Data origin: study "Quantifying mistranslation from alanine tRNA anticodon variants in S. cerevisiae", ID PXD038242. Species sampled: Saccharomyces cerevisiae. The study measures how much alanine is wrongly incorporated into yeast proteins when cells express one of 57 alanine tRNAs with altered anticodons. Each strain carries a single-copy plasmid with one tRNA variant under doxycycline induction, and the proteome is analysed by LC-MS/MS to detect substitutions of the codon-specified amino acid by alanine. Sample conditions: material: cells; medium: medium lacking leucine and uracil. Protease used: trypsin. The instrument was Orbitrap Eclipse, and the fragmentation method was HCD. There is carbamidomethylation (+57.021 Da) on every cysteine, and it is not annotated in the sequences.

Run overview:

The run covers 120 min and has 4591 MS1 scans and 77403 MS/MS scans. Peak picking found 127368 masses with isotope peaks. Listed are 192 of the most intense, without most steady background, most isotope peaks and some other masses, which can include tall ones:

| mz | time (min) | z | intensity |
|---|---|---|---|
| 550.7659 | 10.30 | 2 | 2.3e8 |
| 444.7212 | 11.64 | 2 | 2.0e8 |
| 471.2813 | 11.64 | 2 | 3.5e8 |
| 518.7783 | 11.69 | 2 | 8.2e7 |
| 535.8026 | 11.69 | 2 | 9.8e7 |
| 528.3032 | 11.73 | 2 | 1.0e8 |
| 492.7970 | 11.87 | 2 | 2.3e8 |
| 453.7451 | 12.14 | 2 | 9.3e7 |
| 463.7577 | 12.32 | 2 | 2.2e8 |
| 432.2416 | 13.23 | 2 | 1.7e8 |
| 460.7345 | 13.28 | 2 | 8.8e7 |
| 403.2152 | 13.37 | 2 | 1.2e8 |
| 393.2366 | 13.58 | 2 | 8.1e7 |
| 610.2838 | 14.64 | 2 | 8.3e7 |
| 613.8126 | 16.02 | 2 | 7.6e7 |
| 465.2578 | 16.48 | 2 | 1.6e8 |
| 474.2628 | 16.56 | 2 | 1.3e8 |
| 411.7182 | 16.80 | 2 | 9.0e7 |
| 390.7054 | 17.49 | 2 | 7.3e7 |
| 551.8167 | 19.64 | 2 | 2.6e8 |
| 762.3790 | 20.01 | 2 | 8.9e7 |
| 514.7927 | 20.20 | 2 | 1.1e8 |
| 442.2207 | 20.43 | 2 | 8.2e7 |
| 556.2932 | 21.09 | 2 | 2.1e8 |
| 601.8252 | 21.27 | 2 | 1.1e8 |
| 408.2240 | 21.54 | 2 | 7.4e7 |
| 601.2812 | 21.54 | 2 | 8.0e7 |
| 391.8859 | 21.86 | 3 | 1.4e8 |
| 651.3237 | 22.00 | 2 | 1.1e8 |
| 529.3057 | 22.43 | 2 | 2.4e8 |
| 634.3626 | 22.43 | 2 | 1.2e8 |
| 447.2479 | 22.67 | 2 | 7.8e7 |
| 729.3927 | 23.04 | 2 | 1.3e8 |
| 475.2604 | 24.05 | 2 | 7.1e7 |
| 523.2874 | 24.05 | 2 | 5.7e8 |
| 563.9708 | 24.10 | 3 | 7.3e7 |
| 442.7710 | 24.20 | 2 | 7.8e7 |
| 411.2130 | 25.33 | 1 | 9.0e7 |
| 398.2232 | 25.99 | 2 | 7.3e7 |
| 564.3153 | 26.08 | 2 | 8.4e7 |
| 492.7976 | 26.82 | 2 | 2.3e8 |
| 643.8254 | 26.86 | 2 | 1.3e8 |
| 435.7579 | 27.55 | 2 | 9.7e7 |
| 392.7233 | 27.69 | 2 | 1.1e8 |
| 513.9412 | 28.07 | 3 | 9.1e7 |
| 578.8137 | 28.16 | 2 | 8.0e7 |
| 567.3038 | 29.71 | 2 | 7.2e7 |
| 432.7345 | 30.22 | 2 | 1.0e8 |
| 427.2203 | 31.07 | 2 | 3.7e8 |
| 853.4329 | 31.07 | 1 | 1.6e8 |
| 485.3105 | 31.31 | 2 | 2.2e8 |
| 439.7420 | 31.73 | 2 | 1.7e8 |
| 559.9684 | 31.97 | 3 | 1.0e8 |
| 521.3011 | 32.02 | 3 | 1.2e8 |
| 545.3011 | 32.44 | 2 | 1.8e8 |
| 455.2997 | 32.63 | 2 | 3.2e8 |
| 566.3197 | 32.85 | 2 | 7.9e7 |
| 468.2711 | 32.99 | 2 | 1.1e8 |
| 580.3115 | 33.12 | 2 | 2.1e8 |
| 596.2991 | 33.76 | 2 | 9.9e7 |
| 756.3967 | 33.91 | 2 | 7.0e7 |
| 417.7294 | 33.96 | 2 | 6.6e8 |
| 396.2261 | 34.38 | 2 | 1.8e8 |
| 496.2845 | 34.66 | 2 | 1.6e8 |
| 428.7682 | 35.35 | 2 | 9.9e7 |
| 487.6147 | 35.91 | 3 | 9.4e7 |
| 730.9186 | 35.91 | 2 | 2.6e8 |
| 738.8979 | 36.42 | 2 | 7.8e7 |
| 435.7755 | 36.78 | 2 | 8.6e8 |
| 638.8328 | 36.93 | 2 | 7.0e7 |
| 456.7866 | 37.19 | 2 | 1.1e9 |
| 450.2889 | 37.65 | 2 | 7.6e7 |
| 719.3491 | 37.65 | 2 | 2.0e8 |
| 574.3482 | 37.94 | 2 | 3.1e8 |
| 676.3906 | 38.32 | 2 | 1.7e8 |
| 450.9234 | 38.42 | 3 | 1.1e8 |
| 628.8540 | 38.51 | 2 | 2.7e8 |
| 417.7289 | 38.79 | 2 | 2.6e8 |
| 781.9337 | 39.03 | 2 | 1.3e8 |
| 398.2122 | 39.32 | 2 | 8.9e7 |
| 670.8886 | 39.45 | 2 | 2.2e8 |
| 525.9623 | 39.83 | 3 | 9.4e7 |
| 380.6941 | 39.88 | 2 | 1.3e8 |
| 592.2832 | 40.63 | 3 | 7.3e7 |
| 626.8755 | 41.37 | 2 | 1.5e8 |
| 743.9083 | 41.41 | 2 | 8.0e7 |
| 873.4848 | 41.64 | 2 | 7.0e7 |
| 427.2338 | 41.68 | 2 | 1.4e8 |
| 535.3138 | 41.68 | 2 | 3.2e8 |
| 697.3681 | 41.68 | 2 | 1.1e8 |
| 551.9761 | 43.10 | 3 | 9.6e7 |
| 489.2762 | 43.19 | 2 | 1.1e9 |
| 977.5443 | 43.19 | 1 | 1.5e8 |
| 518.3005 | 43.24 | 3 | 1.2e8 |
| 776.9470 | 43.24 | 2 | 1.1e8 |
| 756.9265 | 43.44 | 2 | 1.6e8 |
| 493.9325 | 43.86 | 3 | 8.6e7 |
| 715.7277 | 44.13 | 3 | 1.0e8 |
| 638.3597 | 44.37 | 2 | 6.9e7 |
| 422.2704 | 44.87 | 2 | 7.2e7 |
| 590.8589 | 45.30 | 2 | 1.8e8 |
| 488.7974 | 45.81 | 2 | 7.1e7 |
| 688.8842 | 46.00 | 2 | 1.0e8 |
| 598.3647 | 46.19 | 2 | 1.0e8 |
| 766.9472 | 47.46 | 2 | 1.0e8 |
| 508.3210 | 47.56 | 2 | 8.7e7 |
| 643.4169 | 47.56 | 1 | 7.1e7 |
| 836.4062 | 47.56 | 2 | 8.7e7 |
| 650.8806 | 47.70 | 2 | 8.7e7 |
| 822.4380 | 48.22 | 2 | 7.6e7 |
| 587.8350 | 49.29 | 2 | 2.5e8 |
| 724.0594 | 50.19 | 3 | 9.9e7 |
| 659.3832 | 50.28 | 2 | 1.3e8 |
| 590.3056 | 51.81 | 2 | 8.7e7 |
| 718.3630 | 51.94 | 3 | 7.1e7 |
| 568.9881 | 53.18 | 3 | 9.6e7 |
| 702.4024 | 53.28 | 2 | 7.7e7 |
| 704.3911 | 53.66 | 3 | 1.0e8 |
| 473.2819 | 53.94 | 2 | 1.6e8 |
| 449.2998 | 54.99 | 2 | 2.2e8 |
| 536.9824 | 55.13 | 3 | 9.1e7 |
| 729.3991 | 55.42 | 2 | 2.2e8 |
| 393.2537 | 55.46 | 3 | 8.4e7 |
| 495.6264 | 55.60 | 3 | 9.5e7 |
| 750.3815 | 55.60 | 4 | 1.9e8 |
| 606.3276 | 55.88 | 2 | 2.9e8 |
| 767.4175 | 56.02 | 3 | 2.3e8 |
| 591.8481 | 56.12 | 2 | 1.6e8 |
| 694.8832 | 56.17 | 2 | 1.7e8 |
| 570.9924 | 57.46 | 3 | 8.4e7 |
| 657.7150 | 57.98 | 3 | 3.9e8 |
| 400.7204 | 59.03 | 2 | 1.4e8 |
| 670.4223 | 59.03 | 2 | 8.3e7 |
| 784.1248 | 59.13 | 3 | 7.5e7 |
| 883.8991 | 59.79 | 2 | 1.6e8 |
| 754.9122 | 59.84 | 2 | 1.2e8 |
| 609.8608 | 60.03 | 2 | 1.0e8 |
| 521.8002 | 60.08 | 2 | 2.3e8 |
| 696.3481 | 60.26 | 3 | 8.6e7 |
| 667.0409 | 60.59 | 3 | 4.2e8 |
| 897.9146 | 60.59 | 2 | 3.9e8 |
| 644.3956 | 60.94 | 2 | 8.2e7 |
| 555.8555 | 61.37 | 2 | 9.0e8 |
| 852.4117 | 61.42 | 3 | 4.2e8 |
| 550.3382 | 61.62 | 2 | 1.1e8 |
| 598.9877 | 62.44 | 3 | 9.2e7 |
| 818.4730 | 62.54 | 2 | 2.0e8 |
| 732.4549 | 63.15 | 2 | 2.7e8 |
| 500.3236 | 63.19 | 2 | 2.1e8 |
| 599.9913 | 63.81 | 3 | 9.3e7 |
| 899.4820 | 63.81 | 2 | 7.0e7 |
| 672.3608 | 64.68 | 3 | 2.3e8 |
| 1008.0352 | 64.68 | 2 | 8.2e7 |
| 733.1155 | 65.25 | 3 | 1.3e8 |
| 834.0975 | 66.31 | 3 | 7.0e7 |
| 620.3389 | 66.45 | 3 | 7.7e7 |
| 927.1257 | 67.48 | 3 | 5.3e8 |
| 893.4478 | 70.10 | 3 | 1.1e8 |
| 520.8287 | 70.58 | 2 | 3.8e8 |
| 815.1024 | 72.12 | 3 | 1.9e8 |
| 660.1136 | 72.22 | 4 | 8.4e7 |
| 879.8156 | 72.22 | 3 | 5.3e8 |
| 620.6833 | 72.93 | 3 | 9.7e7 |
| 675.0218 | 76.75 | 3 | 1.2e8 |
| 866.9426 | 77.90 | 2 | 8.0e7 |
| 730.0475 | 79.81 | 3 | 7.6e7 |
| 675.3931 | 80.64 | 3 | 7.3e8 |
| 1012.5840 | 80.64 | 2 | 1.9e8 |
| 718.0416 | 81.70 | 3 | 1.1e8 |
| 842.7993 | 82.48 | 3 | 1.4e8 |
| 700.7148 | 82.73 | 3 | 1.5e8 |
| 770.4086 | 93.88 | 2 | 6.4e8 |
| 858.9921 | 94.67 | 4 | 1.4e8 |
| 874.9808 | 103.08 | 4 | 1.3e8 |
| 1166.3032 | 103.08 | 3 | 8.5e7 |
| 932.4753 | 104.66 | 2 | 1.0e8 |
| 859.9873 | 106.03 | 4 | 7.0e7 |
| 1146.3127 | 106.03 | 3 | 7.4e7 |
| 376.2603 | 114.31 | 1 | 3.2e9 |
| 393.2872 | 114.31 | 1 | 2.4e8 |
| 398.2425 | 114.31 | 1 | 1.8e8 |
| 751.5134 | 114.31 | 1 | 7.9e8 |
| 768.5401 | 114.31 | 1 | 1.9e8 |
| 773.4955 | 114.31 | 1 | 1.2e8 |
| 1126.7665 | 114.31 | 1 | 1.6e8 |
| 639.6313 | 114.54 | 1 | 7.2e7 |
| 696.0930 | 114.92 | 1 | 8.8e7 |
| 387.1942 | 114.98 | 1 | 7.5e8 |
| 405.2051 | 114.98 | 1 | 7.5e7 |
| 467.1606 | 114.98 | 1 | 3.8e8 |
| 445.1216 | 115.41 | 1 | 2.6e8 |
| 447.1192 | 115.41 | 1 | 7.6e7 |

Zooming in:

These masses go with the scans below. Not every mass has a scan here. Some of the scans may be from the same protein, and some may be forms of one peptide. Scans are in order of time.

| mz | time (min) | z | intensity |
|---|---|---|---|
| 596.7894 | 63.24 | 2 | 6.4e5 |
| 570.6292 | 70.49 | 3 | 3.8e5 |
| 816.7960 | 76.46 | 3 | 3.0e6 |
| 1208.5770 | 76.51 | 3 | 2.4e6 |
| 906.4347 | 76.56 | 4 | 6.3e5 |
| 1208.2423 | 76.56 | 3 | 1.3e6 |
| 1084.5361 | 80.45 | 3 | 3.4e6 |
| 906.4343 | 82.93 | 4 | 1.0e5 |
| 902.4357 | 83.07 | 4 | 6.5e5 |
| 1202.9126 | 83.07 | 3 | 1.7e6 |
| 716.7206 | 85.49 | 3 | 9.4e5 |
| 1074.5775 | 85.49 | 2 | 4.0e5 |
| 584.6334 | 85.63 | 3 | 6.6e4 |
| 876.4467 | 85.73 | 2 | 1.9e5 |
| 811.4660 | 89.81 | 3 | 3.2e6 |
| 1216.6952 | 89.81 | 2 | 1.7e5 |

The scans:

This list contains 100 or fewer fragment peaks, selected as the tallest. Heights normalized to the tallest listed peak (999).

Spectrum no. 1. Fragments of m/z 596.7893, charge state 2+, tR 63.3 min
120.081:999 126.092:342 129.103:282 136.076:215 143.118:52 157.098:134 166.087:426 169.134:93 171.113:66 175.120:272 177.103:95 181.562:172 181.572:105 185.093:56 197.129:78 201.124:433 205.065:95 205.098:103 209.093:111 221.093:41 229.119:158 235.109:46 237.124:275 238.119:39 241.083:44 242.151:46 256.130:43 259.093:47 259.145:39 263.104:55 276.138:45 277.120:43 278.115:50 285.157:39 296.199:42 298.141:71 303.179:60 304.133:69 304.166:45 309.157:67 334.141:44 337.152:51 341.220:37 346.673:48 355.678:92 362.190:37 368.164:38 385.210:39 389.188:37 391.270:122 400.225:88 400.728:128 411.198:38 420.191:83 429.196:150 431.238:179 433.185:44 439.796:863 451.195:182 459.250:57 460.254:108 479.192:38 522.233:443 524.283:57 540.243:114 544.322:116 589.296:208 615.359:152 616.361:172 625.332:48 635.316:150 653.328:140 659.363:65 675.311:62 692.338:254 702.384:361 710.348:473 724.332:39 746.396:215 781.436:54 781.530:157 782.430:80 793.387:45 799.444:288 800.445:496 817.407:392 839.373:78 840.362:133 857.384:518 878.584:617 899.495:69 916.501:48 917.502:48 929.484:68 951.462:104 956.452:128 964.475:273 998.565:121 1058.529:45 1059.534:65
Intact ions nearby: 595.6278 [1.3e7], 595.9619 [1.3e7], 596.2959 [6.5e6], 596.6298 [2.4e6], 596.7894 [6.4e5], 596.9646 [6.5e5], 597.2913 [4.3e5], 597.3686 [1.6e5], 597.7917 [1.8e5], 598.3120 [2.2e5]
ID: EPGANAIGM[Oxidation]VAF, very high, 99%
Source protein: Acetyl-CoA carboxylase (ACC1, Q00955)
Marked peaks: 166.087 = y1, 237.124 = y2, 540.243 = b6, 653.328 = b7, 710.348 = b8, 857.384 = b9, 956.452 = b10, 209.093 = b2-H2O, 337.152 = b4-H2O, 451.195 = b5-H2O, 522.233 = b6-H2O, 635.316 = b7-H2O, 692.338 = b8-H2O, 793.387 = b9-CH4SO, 839.373 = b9-H2O, 840.362 = b9-NH3, 256.130 = a3, 625.332 = a7, 242.151 = int AIG, 304.133 = int GM[Oxidation]V, 389.188 = int AIGM[Oxidation], 411.198 = int PGANA, 524.283 = int PGANAI, 120.081 = imm(F)

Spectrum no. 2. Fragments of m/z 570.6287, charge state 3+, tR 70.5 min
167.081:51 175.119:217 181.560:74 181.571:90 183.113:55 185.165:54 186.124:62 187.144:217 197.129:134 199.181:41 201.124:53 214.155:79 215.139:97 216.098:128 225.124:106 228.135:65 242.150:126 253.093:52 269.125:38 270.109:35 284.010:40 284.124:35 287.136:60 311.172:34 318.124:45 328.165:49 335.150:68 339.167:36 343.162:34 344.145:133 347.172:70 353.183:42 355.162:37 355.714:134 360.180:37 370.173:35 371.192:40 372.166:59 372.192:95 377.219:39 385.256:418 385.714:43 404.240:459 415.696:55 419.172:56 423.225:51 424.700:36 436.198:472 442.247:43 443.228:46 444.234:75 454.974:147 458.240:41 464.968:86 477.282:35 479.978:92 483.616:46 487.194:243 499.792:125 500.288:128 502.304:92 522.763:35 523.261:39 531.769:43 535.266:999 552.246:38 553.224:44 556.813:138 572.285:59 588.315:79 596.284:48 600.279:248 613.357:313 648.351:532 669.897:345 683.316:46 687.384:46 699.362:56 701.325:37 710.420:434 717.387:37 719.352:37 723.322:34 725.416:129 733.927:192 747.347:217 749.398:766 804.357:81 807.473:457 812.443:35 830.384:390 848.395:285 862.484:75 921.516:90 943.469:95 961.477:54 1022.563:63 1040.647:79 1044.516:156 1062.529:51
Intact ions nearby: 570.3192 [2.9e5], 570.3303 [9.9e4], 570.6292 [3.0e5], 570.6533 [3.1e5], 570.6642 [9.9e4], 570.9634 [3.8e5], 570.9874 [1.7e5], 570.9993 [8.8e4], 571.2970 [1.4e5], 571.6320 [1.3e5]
ID: AYHDIFTITLVTCR, very high, 99%
Source protein: Acetyl-CoA carboxylase (ACC1, Q00955)
Marked peaks: 175.119 = y1, 335.150 = y2, 436.198 = y3, 535.266 = y4, 648.351 = y5, 749.398 = y6, 862.484 = y7, 372.166 = b3, 487.194 = b4, 600.279 = b5, 747.347 = b6, 848.395 = b7, 424.700 = b7 2+, 961.477 = b8, 1062.529 = b9, 531.769 = b9 2+, 588.315 = b10 2+, 318.124 = y2-NH3, 419.172 = y3-NH3, 830.384 = b7-H2O, 415.696 = b7-H2O 2+, 943.469 = b8-H2O, 1044.516 = b9-H2O, 522.763 = b9-H2O 2+, 572.285 = a5, 719.352 = a6, 183.113 = int VT-H2O, 187.144 = int TI-CO, 197.129 = int TI-H2O, 201.124 = int VT, 215.139 = int TI, 253.093 = int HD, 523.261 = b9-H2O 2+ 13C
Another precursor seems to contribute: QLFAQVTNPPIDPIR (3+), giving 242.150 = b2, 385.256 = y3, 687.384 = b6, 710.420 = y6, 807.473 = y7, 921.516 = y8, 1022.563 = y9

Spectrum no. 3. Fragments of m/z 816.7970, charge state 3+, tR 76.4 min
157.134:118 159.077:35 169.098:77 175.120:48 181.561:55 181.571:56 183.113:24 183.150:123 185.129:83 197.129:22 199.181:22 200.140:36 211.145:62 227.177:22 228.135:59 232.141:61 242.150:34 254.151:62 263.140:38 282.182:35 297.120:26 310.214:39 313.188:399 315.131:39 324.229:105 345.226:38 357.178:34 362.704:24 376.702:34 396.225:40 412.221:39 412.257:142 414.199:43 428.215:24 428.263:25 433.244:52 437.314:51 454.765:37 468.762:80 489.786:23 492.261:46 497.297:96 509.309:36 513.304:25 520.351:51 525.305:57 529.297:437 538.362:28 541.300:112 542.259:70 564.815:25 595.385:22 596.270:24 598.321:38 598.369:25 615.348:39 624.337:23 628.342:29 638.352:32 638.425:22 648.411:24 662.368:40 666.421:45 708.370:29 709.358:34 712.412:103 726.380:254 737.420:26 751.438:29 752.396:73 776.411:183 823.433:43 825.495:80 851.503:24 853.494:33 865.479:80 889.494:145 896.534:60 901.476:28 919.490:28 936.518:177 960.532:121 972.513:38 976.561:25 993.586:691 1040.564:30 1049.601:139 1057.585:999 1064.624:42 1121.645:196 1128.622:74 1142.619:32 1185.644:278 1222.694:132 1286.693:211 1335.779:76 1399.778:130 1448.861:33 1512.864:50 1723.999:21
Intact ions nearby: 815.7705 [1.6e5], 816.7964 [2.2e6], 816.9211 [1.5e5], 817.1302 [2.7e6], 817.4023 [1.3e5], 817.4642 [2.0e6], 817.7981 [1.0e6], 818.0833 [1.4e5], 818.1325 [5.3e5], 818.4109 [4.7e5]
ID: AIQVEGQPIILTGAPAINK[Acetyl]M[Oxidation]LGR, very high, 99%
Source protein: Acetyl-CoA carboxylase (ACC1, Q00955)
Marked peaks: 175.120 = y1, 232.141 = y2, 345.226 = y3, 492.261 = y4, 662.368 = y5, 776.411 = y6, 889.494 = y7, 960.532 = y8, 1057.585 = y9, 529.297 = y9 2+, 1128.622 = y10, 564.815 = y10 2+, 1185.644 = y11, 1286.693 = y12, 1399.778 = y13, 1512.864 = y14, 185.129 = b2, 313.188 = b3, 412.257 = b4, 541.300 = b5, 598.321 = b6, 726.380 = b7, 823.433 = b8, 936.518 = b9, 1049.601 = b10, 428.263 = y4-CH4SO, 598.369 = y5-CH4SO, 712.412 = y6-CH4SO, 825.495 = y7-CH4SO, 896.534 = y8-CH4SO, 993.586 = y9-CH4SO, 1040.564 = y9-NH3, 497.297 = y9-CH4SO 2+, 1064.624 = y10-CH4SO, 1121.645 = y11-CH4SO, 1222.694 = y12-CH4SO, 1335.779 = y13-CH4SO, 1448.861 = y14-CH4SO, 853.494 = y16-NH3 2+, 708.370 = b7-H2O, 709.358 = b7-NH3, 919.490 = b9-NH3, 157.134 = a2, 513.304 = a5, 159.077 = int TG, 169.098 = int AP, 183.150 = int PI-CO, 199.181 = int II-CO, 200.140 = int QV-CO, 211.145 = int PI, 227.177 = int II, 228.135 = int QV, 242.150 = int IQ, 282.182 = int PAI, 297.120 = int EGQ-H2O, 315.131 = int EGQ, 324.229 = int PII, 357.178 = int QVE, 396.225 = int GQPI, 414.199 = int QVEG, 437.314 = int PIIL, 538.362 = int PIILT, 595.385 = int PIILTG

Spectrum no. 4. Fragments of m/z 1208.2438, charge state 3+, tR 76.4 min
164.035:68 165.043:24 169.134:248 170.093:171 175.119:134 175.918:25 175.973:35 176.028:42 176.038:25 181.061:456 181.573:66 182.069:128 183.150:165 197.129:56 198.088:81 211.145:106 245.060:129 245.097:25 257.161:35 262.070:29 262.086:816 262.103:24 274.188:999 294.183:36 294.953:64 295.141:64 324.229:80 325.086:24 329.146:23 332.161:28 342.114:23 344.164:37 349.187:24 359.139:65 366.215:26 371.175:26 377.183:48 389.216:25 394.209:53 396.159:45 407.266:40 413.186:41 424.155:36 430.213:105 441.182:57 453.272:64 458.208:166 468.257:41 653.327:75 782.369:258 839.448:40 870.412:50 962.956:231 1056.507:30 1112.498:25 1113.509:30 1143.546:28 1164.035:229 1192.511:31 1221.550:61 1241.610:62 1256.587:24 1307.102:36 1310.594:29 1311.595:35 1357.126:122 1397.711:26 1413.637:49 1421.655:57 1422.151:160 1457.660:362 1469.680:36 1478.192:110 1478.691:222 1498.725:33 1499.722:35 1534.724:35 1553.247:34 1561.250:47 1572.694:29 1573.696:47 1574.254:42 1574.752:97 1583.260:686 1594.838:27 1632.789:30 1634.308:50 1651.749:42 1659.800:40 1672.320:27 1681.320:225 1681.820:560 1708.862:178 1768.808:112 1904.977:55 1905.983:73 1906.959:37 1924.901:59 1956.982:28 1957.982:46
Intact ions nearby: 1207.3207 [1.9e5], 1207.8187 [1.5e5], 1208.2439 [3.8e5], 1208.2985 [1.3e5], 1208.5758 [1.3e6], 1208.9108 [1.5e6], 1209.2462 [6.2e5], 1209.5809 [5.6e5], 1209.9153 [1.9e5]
ID: NM[Oxidation]PVPILETK[Acetyl]DTWDRPVDFTPTNDETYDVR, very high, 99%
Source protein: Acetyl-CoA carboxylase (ACC1, Q00955)
Marked peaks: 175.119 = y1, 274.188 = y2, 389.216 = y3, 653.327 = y5, 782.369 = y6, 1112.498 = y9, 1310.594 = y11, 1457.660 = y12, 1572.694 = y13, 1768.808 = y15, 1924.901 = y16, 962.956 = y16 2+, 1113.509 = y18 2+, 1164.035 = y19 2+, 1221.550 = y20 2+, 1357.126 = y22 2+, 1421.655 = y23 2+, 1478.192 = y24 2+, 1534.724 = y25 2+, 1583.260 = y26 2+, 1632.789 = y27 2+, 1681.320 = y28 2+, 262.086 = b2, 359.139 = b3, 458.208 = b4, 1397.711 = b12, 257.161 = y2-NH3, 1192.511 = y10-NH3, 1469.680 = y24-NH3 2+, 1574.254 = y26-H2O 2+, 1574.752 = y26-NH3 2+, 1672.320 = y28-H2O 2+, 198.088 = b2-CH4SO, 245.060 = b2-NH3, 295.141 = b3-CH4SO, 342.114 = b3-NH3, 394.209 = b4-CH4SO, 441.182 = b4-NH3, 430.213 = a4, 169.134 = int PV-CO, 183.150 = int PI-CO, 197.129 = int PV, 211.145 = int PI, 245.097 = int M[Oxidation]P, 294.183 = int PVP, 324.229 = int PIL, 344.164 = int M[Oxidation]PV, 407.266 = int PVPI, 453.272 = int PILE, 468.257 = int DRPV, 1311.595 = y11 13C, 1422.151 = y23 2+ 13C, 1478.691 = y24 2+ 13C, 1573.696 = y13 13C, 1681.820 = y28 2+ 13C

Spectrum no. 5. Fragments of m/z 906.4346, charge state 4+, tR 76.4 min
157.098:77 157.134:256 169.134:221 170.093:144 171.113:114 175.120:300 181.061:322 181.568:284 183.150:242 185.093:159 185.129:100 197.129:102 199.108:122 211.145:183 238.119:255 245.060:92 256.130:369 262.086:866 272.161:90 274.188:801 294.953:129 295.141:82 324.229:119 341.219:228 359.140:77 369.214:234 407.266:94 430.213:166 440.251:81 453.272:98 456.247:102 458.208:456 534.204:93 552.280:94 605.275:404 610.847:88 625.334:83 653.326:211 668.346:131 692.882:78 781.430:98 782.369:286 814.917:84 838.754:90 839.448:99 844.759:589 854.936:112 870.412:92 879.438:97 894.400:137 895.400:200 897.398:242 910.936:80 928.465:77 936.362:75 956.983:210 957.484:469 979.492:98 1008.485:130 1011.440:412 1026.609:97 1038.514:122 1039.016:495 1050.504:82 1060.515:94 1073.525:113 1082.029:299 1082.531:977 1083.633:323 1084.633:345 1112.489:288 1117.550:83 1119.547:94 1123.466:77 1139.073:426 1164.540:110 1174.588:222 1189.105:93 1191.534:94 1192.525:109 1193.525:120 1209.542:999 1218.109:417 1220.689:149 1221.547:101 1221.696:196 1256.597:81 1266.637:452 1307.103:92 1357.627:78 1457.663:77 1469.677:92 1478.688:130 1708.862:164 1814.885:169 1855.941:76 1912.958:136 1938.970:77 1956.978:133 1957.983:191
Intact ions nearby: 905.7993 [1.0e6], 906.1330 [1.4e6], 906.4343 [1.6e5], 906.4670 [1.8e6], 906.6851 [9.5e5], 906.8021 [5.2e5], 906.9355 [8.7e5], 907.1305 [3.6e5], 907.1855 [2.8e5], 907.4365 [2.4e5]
The same neutral mass as scan 4, in a different charge state and at about the same time. Recurring here: that scan's b4, y1, y2, y5, y6, y9, y12 and y20 2+.
ID: NM[Oxidation]PVPILETK[Acetyl]DTWDRPVDFTPTNDETYDVR, very high, 99%
Source protein: Acetyl-CoA carboxylase (ACC1, Q00955)
Marked peaks: 175.120 = y1, 274.188 = y2, 552.280 = y4, 653.326 = y5, 782.369 = y6, 897.398 = y7, 1011.440 = y8, 1112.489 = y9, 1209.542 = y10, 605.275 = y10 2+, 1457.663 = y12, 1221.547 = y20 2+, 262.086 = b2, 359.140 = b3, 458.208 = b4, 668.346 = b6, 781.430 = b7, 1191.534 = y10-H2O, 1192.525 = y10-NH3, 1469.677 = y24-NH3 2+, 245.060 = b2-NH3, 295.141 = b3-CH4SO, 430.213 = a4, 324.229 = int PIL, 407.266 = int PVPI, 453.272 = int PILE, 1193.525 = y10-NH3 13C

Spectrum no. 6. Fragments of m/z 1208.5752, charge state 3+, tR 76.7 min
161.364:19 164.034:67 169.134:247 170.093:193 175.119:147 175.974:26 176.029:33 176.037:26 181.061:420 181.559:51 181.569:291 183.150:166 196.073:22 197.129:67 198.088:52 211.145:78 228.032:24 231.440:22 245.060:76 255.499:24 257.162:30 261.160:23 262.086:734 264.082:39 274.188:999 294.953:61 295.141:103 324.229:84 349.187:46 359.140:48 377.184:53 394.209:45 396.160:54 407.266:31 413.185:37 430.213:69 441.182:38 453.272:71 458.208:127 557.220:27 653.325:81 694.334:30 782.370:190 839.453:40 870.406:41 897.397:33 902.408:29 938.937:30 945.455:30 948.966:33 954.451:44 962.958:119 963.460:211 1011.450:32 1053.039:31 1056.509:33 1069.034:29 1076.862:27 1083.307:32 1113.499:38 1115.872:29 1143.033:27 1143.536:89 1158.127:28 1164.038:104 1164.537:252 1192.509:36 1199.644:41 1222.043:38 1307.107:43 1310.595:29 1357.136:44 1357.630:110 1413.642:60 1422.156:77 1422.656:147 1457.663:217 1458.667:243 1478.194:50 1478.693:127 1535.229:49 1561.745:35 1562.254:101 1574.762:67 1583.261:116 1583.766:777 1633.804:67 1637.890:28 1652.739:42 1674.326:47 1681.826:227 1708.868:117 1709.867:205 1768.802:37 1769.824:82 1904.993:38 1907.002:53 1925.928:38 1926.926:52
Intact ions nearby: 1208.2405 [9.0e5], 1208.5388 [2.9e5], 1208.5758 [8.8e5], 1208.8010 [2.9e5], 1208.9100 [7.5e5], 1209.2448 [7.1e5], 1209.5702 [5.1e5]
Compared with scan 4, this peptide measures about 0.99 Da heavier. Shared peaks include scan 4's y5, y6, y11, y12, y15, y16 2+, y18 2+ and y19 2+. Moved by the same mass, divided by the ion's charge: scan 4's y22 2+ to 1357.630, y23 2+ to 1422.156, y24 2+ to 1478.693, y25 2+ to 1535.229, y26 2+ to 1583.766.
ID: NM[Oxidation]PVPILETK[Carbamyl]DTWDRPVDFTPTNDETYDVR, high, 90%
Source protein: Acetyl-CoA carboxylase (ACC1, Q00955)
Marked peaks: 175.119 = y1, 274.188 = y2, 653.325 = y5, 782.370 = y6, 897.397 = y7, 1011.450 = y8, 1310.595 = y11, 1457.663 = y12, 1768.802 = y15, 962.958 = y16 2+, 1113.499 = y18 2+, 1164.038 = y19 2+, 1307.107 = y21 2+, 1357.630 = y22 2+, 1422.156 = y23 2+, 1478.693 = y24 2+, 1535.229 = y25 2+, 1583.766 = y26 2+, 1681.826 = y28 2+, 262.086 = b2, 359.140 = b3, 458.208 = b4, 257.162 = y2-NH3, 1192.509 = y10-NH3, 954.451 = y16-NH3 2+, 1413.642 = y23-NH3 2+, 1574.762 = y26-H2O 2+, 198.088 = b2-CH4SO, 245.060 = b2-NH3, 295.141 = b3-CH4SO, 394.209 = b4-CH4SO, 441.182 = b4-NH3, 430.213 = a4, 169.134 = int PV-CO, 183.150 = int PI-CO, 197.129 = int PV, 211.145 = int PI, 324.229 = int PIL, 407.266 = int PVPI, 453.272 = int PILE, 557.220 = int PTNDE, 963.460 = y16 2+ 13C, 1164.537 = y19 2+ 13C, 1422.656 = y23 2+ 13C, 1458.667 = y12 13C

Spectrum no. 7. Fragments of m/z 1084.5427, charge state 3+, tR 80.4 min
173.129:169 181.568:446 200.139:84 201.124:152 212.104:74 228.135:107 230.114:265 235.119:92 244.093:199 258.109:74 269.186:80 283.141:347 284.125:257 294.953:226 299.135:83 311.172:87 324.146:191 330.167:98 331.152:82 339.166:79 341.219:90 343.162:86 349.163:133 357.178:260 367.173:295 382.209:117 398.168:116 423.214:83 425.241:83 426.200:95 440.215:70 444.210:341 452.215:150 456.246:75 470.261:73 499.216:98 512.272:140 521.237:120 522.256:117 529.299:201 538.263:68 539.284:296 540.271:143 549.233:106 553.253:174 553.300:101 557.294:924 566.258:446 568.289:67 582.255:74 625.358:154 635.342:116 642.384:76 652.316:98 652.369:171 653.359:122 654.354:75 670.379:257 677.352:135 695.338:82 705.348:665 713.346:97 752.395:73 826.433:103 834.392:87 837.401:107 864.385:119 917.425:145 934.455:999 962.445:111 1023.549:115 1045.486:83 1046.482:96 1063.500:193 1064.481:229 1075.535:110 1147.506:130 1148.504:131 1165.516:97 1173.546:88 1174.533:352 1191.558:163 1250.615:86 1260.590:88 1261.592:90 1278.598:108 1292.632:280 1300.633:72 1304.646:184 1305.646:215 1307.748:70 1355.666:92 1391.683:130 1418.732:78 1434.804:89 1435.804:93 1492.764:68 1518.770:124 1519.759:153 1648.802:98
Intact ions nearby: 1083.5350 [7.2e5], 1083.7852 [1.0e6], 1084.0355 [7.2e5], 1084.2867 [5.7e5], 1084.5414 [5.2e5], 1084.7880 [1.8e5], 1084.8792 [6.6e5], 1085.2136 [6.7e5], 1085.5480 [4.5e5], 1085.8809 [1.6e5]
ID: TVENLIPADPANPNSAETLIQEPGQVWHPN, very high, 99%
Source protein: Acetyl-CoA carboxylase (ACC1, Q00955)
Marked peaks: 230.114 = y2, 367.173 = y3, 553.253 = y4, 652.316 = y5, 837.401 = y7, 934.455 = y8, 1063.500 = y9, 1191.558 = y10, 1304.646 = y11, 1518.770 = y13, 201.124 = b2, 330.167 = b3, 444.210 = b4, 557.294 = b5, 670.379 = b6, 212.104 = y2-H2O, 349.163 = y3-H2O, 917.425 = y8-NH3, 1045.486 = y9-H2O, 1173.546 = y10-H2O, 1174.533 = y10-NH3, 426.200 = b4-H2O, 539.284 = b5-H2O, 540.271 = b5-NH3, 652.369 = b6-H2O, 173.129 = a2, 529.299 = a5, 642.384 = a6, 283.141 = int PAN, 284.125 = int PAD, 299.135 = int PNS, 339.166 = int ENL-H2O, 341.219 = int NLI, 343.162 = int VEN, 357.178 = int ENL, 382.209 = int PGQV, 398.168 = int DPAN, 423.214 = int VWH, 452.215 = int PADPA, 456.246 = int VENL, 470.261 = int ENLI, 499.216 = int PNSAE, 566.258 = int PADPAN, 568.289 = int PGQVW, 705.348 = int PGQVWH, 1046.482 = y9-H2O 13C, 1305.646 = y11 13C

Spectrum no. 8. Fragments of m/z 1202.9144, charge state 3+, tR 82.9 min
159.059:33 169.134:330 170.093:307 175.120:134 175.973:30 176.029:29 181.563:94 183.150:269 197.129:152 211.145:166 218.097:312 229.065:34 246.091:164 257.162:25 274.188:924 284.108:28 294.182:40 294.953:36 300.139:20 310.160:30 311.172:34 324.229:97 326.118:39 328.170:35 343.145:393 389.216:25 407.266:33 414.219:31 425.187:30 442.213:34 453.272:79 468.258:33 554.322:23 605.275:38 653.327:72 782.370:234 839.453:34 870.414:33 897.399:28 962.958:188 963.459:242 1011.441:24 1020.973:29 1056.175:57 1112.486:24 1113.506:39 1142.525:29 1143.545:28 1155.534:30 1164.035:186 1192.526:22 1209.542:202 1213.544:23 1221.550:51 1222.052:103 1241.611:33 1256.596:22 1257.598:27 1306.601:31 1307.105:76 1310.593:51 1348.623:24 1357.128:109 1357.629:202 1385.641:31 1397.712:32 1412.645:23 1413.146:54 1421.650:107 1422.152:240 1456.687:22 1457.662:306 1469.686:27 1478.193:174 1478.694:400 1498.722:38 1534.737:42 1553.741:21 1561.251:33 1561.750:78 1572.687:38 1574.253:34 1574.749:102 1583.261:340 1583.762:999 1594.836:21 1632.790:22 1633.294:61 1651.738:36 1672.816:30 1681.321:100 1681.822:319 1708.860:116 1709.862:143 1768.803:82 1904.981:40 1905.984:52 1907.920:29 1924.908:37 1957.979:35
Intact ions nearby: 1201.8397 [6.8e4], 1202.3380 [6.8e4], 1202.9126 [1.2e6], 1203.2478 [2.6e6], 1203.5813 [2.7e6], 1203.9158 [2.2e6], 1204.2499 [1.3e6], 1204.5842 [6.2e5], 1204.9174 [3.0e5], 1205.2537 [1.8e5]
Against scan 5, this peptide measures about 15.99 Da lighter. Recurring here: scan 5's y6, y7, y8, y9, y10, y10 2+, y12 and y20 2+. Shifted by that mass: that scan's b2 to 246.091, b3 to 343.145, b4 to 442.213.
ID: NMPVPILETK[Acetyl]DTWDRPVDFTPTNDETYDVR, very high, 99%
Source protein: Acetyl-CoA carboxylase (ACC1, Q00955)
Marked peaks: 175.120 = y1, 274.188 = y2, 389.216 = y3, 653.327 = y5, 782.370 = y6, 897.399 = y7, 1011.441 = y8, 1112.486 = y9, 1209.542 = y10, 605.275 = y10 2+, 1310.593 = y11, 1457.662 = y12, 1572.687 = y13, 1768.803 = y15, 1924.908 = y16, 962.958 = y16 2+, 1113.506 = y18 2+, 1164.035 = y19 2+, 1221.550 = y20 2+, 1306.601 = y21 2+, 1357.128 = y22 2+, 1421.650 = y23 2+, 1478.193 = y24 2+, 1534.737 = y25 2+, 1583.261 = y26 2+, 1632.790 = y27 2+, 1681.321 = y28 2+, 246.091 = b2, 343.145 = b3, 442.213 = b4, 257.162 = y2-NH3, 1192.526 = y10-NH3, 1348.623 = y22-NH3 2+, 1412.645 = y23-H2O 2+, 1413.146 = y23-NH3 2+, 1469.686 = y24-NH3 2+, 1574.253 = y26-H2O 2+, 1574.749 = y26-NH3 2+, 1672.816 = y28-NH3 2+, 229.065 = b2-NH3, 326.118 = b3-NH3, 425.187 = b4-NH3, 218.097 = a2, 414.219 = a4, 169.134 = int PV-CO, 183.150 = int PI-CO, 197.129 = int PV, 211.145 = int PI, 294.182 = int PVP, 324.229 = int PIL, 328.170 = int MPV, 407.266 = int PVPI, 453.272 = int PILE, 468.258 = int DRPV, 554.322 = int PILET, 963.459 = y16 2+ 13C, 1222.052 = y20 2+ 13C, 1307.105 = y21 2+ 13C, 1357.629 = y22 2+ 13C, 1422.152 = y23 2+ 13C, 1478.694 = y24 2+ 13C, 1583.762 = y26 2+ 13C, 1633.294 = y27 2+ 13C, 1681.822 = y28 2+ 13C

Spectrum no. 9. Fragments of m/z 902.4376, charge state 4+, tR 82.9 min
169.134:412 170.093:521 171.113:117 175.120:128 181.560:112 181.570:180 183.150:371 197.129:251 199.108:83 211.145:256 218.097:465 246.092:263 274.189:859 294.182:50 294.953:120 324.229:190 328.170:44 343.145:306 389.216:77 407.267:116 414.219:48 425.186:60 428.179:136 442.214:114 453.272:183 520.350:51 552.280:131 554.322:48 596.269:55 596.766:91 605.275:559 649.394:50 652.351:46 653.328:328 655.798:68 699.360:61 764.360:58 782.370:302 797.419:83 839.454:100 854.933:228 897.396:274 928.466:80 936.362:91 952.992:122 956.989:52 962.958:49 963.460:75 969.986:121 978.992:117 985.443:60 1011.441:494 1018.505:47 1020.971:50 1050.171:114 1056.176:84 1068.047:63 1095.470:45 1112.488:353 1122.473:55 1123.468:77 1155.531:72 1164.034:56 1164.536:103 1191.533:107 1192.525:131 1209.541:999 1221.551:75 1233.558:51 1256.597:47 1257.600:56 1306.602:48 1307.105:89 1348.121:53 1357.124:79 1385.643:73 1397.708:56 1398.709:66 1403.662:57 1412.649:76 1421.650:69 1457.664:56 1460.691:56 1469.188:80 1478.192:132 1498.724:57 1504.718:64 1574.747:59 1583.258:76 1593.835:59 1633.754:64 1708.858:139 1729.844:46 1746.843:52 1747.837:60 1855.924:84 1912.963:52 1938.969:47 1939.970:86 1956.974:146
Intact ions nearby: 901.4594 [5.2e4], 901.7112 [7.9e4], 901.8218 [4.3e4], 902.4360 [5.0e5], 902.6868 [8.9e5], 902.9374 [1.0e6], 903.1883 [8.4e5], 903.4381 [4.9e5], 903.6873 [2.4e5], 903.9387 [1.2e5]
Same neutral mass as scan 8, in a different charge state and at about the same time. Recurring here: that scan's y16 2+, y19 2+, y20 2+, y21 2+, y22 2+, y23 2+, y24 2+ and y26 2+.
ID: NMPVPILETK[Acetyl]DTWDRPVDFTPTNDETYDVR, very high, 99%
Source protein: Acetyl-CoA carboxylase (ACC1, Q00955)
Marked peaks: 175.120 = y1, 274.189 = y2, 389.216 = y3, 552.280 = y4, 653.328 = y5, 782.370 = y6, 897.396 = y7, 1011.441 = y8, 1112.488 = y9, 1209.541 = y10, 605.275 = y10 2+, 655.798 = y11 2+, 1457.664 = y12, 962.958 = y16 2+, 1164.034 = y19 2+, 1221.551 = y20 2+, 1306.602 = y21 2+, 1357.124 = y22 2+, 1421.650 = y23 2+, 1478.192 = y24 2+, 1583.258 = y26 2+, 1746.843 = y29 2+, 246.092 = b2, 343.145 = b3, 442.214 = b4, 652.351 = b6, 764.360 = y6-H2O, 1095.470 = y9-NH3, 1191.533 = y10-H2O, 1192.525 = y10-NH3, 596.269 = y10-H2O 2+, 596.766 = y10-NH3 2+, 1155.531 = y19-NH3 2+, 1348.121 = y22-H2O 2+, 1412.649 = y23-H2O 2+, 1574.747 = y26-NH3 2+, 425.186 = b4-NH3, 1469.188 = b25-NH3 2+, 218.097 = a2, 414.219 = a4, 169.134 = int PV-CO, 171.113 = int TP-CO, 183.150 = int PI-CO, 197.129 = int PV, 199.108 = int TP, 211.145 = int PI, 294.182 = int PVP, 324.229 = int PIL, 328.170 = int MPV, 407.267 = int PVPI, 428.179 = int PTND, 453.272 = int PILE, 520.350 = int PVPIL, 554.322 = int PILET, 649.394 = int PVPILE, 963.460 = y16 2+ 13C, 1164.536 = y19 2+ 13C, 1307.105 = y21 2+ 13C

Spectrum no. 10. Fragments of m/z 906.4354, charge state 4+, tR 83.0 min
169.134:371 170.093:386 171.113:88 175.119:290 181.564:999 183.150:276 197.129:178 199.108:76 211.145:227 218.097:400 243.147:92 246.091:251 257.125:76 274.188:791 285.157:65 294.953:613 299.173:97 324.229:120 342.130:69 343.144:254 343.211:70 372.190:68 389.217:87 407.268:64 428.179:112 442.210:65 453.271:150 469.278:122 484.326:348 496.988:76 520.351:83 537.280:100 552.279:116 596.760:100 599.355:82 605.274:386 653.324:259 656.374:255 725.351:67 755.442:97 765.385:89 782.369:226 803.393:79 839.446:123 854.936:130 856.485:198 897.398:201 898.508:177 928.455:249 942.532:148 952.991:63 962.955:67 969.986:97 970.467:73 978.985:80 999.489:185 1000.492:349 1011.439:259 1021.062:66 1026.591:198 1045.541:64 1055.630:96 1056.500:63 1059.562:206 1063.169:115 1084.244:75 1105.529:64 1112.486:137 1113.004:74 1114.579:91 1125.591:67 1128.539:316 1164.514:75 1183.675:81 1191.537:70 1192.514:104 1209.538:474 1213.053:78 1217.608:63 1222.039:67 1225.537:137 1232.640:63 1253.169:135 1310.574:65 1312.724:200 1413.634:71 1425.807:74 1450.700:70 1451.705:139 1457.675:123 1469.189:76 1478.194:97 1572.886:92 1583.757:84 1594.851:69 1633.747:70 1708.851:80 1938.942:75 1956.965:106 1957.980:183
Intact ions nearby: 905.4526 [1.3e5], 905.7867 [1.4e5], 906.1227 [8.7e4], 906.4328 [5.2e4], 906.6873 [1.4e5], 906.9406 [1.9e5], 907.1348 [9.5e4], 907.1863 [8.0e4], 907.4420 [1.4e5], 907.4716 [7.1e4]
The same neutral mass as scan 4, at another charge, but 7 min later. A modification may sit on another residue here, which would move the fragments between the two sites. Shared peaks include that scan's y1, y2, y3, y5, y6, y9 and y16 2+.
ID: NMPVPILETK[Acetyl]DTW[Oxidation]DRPVDFTPTNDETYDVR, low, 55%; NMPVP[Oxidation]ILETK[Acetyl]DTWDRPVDFTPTNDETYDVR, very low, 25%; NM[Oxidation]PVPILETK[Acetyl]DTWDRPVDFTPTNDETYDVR, very low, 15%
Source protein: Acetyl-CoA carboxylase (ACC1, Q00955)
Marked peaks (best match): 175.119 = y1, 274.188 = y2, 389.217 = y3, 552.279 = y4, 653.324 = y5, 782.369 = y6, 897.398 = y7, 1011.439 = y8, 1112.486 = y9, 1209.538 = y10, 605.274 = y10 2+, 962.955 = y16 2+, 246.091 = b2, 343.144 = b3, 442.210 = b4, 372.190 = y3-NH3, 1191.537 = y10-H2O, 1192.514 = y10-NH3, 596.760 = y10-NH3 2+, 1113.004 = y18-NH3 2+, 218.097 = a2, 324.229 = int PIL, 407.268 = int PVPI, 428.179 = int PTND, 453.271 = int PILE, 520.351 = int PVPIL

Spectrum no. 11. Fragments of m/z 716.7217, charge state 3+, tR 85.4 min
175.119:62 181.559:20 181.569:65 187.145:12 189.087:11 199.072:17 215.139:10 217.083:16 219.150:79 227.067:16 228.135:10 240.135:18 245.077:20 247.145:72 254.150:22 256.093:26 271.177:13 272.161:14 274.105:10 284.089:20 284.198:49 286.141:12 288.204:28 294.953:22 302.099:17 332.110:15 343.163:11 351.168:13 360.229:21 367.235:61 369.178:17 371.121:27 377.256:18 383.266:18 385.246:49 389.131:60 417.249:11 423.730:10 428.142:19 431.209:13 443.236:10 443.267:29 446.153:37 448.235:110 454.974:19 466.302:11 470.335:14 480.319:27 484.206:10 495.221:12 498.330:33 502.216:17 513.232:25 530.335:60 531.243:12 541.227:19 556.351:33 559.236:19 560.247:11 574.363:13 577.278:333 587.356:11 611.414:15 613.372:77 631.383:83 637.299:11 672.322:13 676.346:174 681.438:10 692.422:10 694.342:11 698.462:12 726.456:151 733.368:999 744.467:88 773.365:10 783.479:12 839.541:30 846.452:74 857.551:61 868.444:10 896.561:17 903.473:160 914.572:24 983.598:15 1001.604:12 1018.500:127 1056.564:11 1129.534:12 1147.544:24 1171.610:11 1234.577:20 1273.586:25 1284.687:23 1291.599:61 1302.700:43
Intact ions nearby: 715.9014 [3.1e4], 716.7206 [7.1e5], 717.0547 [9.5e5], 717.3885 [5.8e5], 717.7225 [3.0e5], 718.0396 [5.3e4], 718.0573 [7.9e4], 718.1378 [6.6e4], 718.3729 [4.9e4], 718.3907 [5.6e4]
ID: FVIK[Acetyl]TIIGSEDGLGVECLR, very high, 99%
Source protein: Acetyl-CoA carboxylase (ACC1, Q00955)
Marked peaks: 175.119 = y1, 288.204 = y2, 448.235 = y3, 577.278 = y4, 676.346 = y5, 733.368 = y6, 846.452 = y7, 423.730 = y7 2+, 903.473 = y8, 1018.500 = y9, 1147.544 = y10, 1234.577 = y11, 1291.599 = y12, 247.145 = b2, 360.229 = b3, 530.335 = b4, 631.383 = b5, 744.467 = b6, 857.551 = b7, 914.572 = b8, 1001.604 = b9, 1302.700 = b12, 271.177 = y2-NH3, 431.209 = y3-NH3, 560.247 = y4-NH3, 443.236 = y8-H2O 2+, 1129.534 = y10-H2O, 1273.586 = y12-H2O, 637.299 = y12-H2O 2+, 613.372 = b5-H2O, 726.456 = b6-H2O, 839.541 = b7-H2O, 896.561 = b8-H2O, 983.598 = b9-H2O, 1284.687 = b12-H2O, 219.150 = a2, 187.145 = int TI-CO, 189.087 = int SE-CO, 199.072 = int SE-H2O, 215.139 = int TI, 217.083 = int SE, 227.067 = int ED-H2O, 228.135 = int GLG, 245.077 = int ED, 254.150 = int K[Acetyl]T-H2O, 256.093 = int GSE-H2O, 272.161 = int K[Acetyl]T, 274.105 = int GSE, 284.089 = int EDG-H2O, 284.198 = int IK[Acetyl], 286.141 = int DGL, 302.099 = int EDG, 332.110 = int SED, 343.163 = int DGLG, 367.235 = int IK[Acetyl]T-H2O, 383.266 = int VIK[Acetyl], 385.246 = int IK[Acetyl]T, 389.131 = int GSED, 498.330 = int IK[Acetyl]TI

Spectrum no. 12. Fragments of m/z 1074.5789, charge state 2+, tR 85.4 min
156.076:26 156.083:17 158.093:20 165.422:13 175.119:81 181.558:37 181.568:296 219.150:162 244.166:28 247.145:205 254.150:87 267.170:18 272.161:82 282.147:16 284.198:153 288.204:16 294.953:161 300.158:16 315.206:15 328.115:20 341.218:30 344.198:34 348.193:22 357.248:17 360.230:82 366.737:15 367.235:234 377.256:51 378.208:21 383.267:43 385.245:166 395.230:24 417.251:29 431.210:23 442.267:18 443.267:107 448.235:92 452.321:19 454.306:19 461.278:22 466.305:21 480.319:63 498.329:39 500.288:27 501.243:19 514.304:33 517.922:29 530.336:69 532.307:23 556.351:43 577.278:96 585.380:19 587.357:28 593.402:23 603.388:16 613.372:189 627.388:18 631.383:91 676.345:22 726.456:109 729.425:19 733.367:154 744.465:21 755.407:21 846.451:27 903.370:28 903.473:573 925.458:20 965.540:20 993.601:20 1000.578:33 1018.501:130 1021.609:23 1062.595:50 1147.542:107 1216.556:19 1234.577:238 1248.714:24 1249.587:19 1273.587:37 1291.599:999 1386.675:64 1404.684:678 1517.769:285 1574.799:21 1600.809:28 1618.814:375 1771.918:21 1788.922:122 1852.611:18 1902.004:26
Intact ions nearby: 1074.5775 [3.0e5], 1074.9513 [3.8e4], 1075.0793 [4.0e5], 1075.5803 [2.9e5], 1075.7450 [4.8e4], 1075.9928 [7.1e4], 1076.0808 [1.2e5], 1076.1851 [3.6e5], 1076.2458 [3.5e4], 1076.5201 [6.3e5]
Same neutral mass as scan 11, in a different charge state and at about the same time. Recurring here: that scan's y5, y6, y7, y8, y9, y10, y11 and y12.
ID: FVIK[Acetyl]TIIGSEDGLGVECLR, very high, 99%
Source protein: Acetyl-CoA carboxylase (ACC1, Q00955)
Marked peaks: 175.119 = y1, 288.204 = y2, 448.235 = y3, 577.278 = y4, 676.345 = y5, 733.367 = y6, 846.451 = y7, 903.473 = y8, 1018.501 = y9, 1147.542 = y10, 1234.577 = y11, 1291.599 = y12, 1404.684 = y13, 1517.769 = y14, 1618.814 = y15, 1788.922 = y16, 1902.004 = y17, 247.145 = b2, 360.230 = b3, 530.336 = b4, 631.383 = b5, 744.465 = b6, 158.093 = y1-NH3, 431.210 = y3-NH3, 501.243 = y9-NH3 2+, 1216.556 = y11-H2O, 1273.587 = y12-H2O, 1386.675 = y13-H2O, 1600.809 = y15-H2O, 613.372 = b5-H2O, 726.456 = b6-H2O, 219.150 = a2, 603.388 = a5, 244.166 = int K[Acetyl]T-CO, 254.150 = int K[Acetyl]T-H2O, 272.161 = int K[Acetyl]T, 284.198 = int IK[Acetyl], 367.235 = int IK[Acetyl]T-H2O, 383.267 = int VIK[Acetyl], 385.245 = int IK[Acetyl]T, 498.329 = int IK[Acetyl]TI

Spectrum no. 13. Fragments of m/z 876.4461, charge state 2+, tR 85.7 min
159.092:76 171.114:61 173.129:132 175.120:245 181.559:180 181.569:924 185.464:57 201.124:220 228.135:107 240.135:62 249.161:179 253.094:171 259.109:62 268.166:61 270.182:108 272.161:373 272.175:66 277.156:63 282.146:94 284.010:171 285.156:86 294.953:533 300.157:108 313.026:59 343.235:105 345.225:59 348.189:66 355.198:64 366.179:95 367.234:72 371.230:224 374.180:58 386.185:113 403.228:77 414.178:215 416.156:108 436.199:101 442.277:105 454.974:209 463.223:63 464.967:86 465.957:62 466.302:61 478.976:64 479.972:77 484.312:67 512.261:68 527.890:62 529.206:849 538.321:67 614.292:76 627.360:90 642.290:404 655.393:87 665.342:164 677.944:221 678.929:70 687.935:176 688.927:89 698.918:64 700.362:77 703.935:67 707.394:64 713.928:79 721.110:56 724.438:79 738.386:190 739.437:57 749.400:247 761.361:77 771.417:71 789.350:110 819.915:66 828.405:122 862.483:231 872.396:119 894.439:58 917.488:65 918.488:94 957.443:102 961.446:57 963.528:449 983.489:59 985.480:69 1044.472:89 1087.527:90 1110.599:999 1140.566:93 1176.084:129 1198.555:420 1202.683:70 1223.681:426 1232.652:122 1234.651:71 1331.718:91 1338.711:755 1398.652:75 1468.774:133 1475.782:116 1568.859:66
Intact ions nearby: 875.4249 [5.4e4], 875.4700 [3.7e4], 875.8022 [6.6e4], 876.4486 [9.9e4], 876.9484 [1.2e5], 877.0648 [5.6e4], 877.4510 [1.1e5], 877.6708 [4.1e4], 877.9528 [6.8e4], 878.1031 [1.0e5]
Against scan 2, the neutral mass is about 42.01 Da heavier. Recurring here: that scan's y1, y3, y6 and y7. Shifted by that mass: scan 2's b3 to 414.178, b4 to 529.206, b5 to 642.290.
ID: [Acetyl]-AYHDIFTITLVTCR, high, 90%
Source protein: Acetyl-CoA carboxylase (ACC1, Q00955)
Marked peaks: 175.120 = y1, 436.199 = y3, 749.400 = y6, 862.483 = y7, 963.528 = y8, 1110.599 = y9, 1223.681 = y10, 1338.711 = y11, 1475.782 = y12, 738.386 = y12 2+, 819.915 = y13 2+, 414.178 = b3, 529.206 = b4, 642.290 = b5, 259.109 = b2-H2O, 872.396 = b7-H2O, 985.480 = b8-H2O, 700.362 = b12-H2O 2+, 386.185 = a3, 614.292 = a5, 366.179 = int HDI, 416.156 = int YHD

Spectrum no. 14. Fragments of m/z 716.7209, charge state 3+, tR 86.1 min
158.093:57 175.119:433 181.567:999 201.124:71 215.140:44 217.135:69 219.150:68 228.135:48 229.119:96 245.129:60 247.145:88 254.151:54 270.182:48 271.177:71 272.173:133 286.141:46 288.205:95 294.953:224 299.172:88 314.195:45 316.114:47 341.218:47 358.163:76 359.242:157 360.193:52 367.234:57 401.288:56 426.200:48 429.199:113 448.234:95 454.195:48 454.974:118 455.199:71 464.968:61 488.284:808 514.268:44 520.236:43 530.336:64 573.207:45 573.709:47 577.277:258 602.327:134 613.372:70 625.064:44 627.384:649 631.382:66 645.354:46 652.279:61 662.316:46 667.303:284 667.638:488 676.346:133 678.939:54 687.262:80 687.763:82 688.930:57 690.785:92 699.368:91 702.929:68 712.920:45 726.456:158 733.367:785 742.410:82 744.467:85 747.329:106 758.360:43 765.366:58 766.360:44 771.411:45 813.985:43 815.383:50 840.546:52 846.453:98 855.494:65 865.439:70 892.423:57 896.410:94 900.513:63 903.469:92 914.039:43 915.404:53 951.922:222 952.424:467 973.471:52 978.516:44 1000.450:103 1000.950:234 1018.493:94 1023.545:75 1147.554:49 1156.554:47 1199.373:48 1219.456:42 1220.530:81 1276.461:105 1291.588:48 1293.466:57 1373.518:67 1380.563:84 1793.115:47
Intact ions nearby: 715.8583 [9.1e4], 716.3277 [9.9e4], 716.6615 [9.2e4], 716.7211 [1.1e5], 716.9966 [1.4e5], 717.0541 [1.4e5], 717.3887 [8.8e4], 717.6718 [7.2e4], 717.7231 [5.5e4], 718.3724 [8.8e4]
The same neutral mass as scan 12, at another charge. The peaks in common include that scan's y3, y4, y5, y6, y7, y8, y9 and y12.
ID: FVIK[Acetyl]TIIGSEDGLGVECLR, very high, 99%
Source protein: Acetyl-CoA carboxylase (ACC1, Q00955)
Marked peaks: 175.119 = y1, 288.205 = y2, 448.234 = y3, 577.277 = y4, 676.346 = y5, 733.367 = y6, 846.453 = y7, 903.469 = y8, 1018.493 = y9, 1291.588 = y12, 247.145 = b2, 530.336 = b4, 631.382 = b5, 744.467 = b6, 158.093 = y1-NH3, 271.177 = y2-NH3, 613.372 = b5-H2O, 726.456 = b6-H2O, 978.516 = b18-H2O 2+, 219.150 = a2, 228.135 = int GLG, 270.182 = int LGV, 286.141 = int DGL

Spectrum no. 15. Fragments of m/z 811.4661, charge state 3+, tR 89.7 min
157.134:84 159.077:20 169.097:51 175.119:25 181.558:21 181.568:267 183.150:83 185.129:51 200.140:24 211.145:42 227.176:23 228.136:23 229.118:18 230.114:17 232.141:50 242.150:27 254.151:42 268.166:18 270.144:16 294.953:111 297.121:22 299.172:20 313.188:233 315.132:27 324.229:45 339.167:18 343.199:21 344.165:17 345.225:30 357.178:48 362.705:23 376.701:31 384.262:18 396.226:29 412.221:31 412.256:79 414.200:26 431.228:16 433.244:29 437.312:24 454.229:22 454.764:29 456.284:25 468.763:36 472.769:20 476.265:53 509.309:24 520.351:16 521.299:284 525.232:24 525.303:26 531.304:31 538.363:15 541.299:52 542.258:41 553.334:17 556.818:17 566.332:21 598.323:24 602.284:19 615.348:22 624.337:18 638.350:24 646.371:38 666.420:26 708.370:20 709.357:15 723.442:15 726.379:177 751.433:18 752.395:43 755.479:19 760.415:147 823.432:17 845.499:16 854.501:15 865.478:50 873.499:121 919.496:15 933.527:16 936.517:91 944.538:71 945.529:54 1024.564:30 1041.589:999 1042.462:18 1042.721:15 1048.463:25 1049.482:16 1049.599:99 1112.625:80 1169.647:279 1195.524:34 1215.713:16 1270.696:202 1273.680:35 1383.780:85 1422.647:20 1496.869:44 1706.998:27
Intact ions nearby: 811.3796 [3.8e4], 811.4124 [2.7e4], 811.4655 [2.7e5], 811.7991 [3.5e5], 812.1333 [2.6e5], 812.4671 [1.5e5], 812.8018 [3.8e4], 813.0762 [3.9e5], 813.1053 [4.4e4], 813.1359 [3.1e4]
Against scan 3, the neutral mass is about 15.99 Da lighter. The peaks in common include that scan's b6, b7, b8, b9, b10, y1, y2 and y3. Shifted by that mass: that scan's y4 to 476.265, y5 to 646.371, y6 to 760.415, y7 to 873.499, y8 to 944.538.
ID: AIQVEGQPIILTGAPAINK[Acetyl]MLGR, very high, 99%
Source protein: Acetyl-CoA carboxylase (ACC1, Q00955)
Marked peaks: 175.119 = y1, 232.141 = y2, 345.225 = y3, 476.265 = y4, 646.371 = y5, 760.415 = y6, 873.499 = y7, 944.538 = y8, 472.769 = y8 2+, 1041.589 = y9, 521.299 = y9 2+, 1112.625 = y10, 556.818 = y10 2+, 1169.647 = y11, 1270.696 = y12, 1383.780 = y13, 1496.869 = y14, 1706.998 = y16, 185.129 = b2, 313.188 = b3, 412.256 = b4, 541.299 = b5, 598.323 = b6, 726.379 = b7, 823.432 = b8, 936.517 = b9, 1049.599 = b10, 1024.564 = y9-NH3, 845.499 = y16-NH3 2+, 708.370 = b7-H2O, 709.357 = b7-NH3, 919.496 = b9-NH3, 157.134 = a2, 384.262 = a4, 159.077 = int TG, 169.097 = int AP, 183.150 = int PI-CO, 200.140 = int QV-CO, 211.145 = int PI, 227.176 = int II, 228.136 = int QV, 229.118 = int VE, 230.114 = int TGA, 242.150 = int IQ, 297.121 = int EGQ-H2O, 299.172 = int AIN, 315.132 = int EGQ, 324.229 = int PII, 339.167 = int QVE-H2O, 343.199 = int LTGA, 357.178 = int QVE, 396.226 = int GQPI, 414.200 = int QVEG, 437.312 = int PIIL, 538.363 = int PIILT, 566.332 = int PAINK[Acetyl]

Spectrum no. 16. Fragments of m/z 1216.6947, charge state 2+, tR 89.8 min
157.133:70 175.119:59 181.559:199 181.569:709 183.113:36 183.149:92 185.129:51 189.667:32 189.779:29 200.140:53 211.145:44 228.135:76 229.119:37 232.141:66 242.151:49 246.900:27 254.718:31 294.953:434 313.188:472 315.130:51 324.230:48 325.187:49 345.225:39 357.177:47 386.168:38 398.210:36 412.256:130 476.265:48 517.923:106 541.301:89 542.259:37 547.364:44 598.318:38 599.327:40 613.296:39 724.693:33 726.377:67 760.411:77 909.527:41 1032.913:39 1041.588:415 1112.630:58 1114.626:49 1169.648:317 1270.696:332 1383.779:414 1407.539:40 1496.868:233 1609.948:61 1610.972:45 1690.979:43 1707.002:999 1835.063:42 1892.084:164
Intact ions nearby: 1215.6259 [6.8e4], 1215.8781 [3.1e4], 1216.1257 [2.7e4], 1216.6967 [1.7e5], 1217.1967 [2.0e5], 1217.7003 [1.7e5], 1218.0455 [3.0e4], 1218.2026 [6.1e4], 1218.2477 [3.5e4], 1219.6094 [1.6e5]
Same neutral mass as scan 15, in a different charge state and at about the same time. Shared peaks include scan 15's y6, y9, y10, y11, y12, y13, y14 and y16.
ID: AIQVEGQPIILTGAPAINK[Acetyl]MLGR, very high, 99%
Source protein: Acetyl-CoA carboxylase (ACC1, Q00955)
Marked peaks: 175.119 = y1, 232.141 = y2, 345.225 = y3, 476.265 = y4, 760.411 = y6, 1041.588 = y9, 1112.630 = y10, 1169.648 = y11, 1270.696 = y12, 1383.779 = y13, 1496.868 = y14, 1609.948 = y15, 1707.002 = y16, 1835.063 = y17, 1892.084 = y18, 185.129 = b2, 313.188 = b3, 412.256 = b4, 541.301 = b5, 598.318 = b6, 726.377 = b7, 909.527 = y17-NH3 2+, 157.133 = a2, 183.149 = int PI-CO, 200.140 = int QV-CO, 211.145 = int PI, 228.135 = int QV, 229.119 = int VE, 242.151 = int IQ, 315.130 = int EGQ, 324.230 = int PII, 357.177 = int QVE

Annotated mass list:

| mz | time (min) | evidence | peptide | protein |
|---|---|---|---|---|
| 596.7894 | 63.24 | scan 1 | EPGANAIGM[Oxidation]VAF | ACC1 |
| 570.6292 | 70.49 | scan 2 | AYHDIFTITLVTCR | ACC1 |
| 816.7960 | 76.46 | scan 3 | AIQVEGQPIILTGAPAINK[Acetyl]M[Oxidation]LGR | ACC1 |
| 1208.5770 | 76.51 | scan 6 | NM[Oxidation]PVPILETK[Carbamyl]DTWDRPVDFTPTNDETYDVR | ACC1 |
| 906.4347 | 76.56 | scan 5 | NM[Oxidation]PVPILETK[Acetyl]DTWDRPVDFTPTNDETYDVR | ACC1 |
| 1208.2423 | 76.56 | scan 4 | NM[Oxidation]PVPILETK[Acetyl]DTWDRPVDFTPTNDETYDVR | ACC1 |
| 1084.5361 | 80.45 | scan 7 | TVENLIPADPANPNSAETLIQEPGQVWHPN | ACC1 |
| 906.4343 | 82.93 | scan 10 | NMPVPILETK[Acetyl]DTW[Oxidation]DRPVDFTPTNDETYDVR (site uncertain) | ACC1 |
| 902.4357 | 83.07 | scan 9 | NMPVPILETK[Acetyl]DTWDRPVDFTPTNDETYDVR | ACC1 |
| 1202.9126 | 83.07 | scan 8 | NMPVPILETK[Acetyl]DTWDRPVDFTPTNDETYDVR | ACC1 |
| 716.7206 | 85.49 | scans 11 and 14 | FVIK[Acetyl]TIIGSEDGLGVECLR | ACC1 |
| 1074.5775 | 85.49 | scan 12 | FVIK[Acetyl]TIIGSEDGLGVECLR | ACC1 |
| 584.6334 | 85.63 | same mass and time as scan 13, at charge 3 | [Acetyl]-AYHDIFTITLVTCR | ACC1 |
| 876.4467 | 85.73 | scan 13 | [Acetyl]-AYHDIFTITLVTCR | ACC1 |
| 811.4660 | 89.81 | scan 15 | AIQVEGQPIILTGAPAINK[Acetyl]MLGR | ACC1 |
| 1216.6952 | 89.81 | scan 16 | AIQVEGQPIILTGAPAINK[Acetyl]MLGR | ACC1 |

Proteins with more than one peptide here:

- Scans 1, 2, 3, 4, 5, 6, 7, 8, 9, 10, 11, 12, 13, 14, 15 and 16: 6 peptides of Acetyl-CoA carboxylase (ACC1, Q00955). These scans cover residues 1556-1567, 1688-1706, 1718-1731, 1746-1768, 1815-1844 and 1898-1927 of its 2233 residues.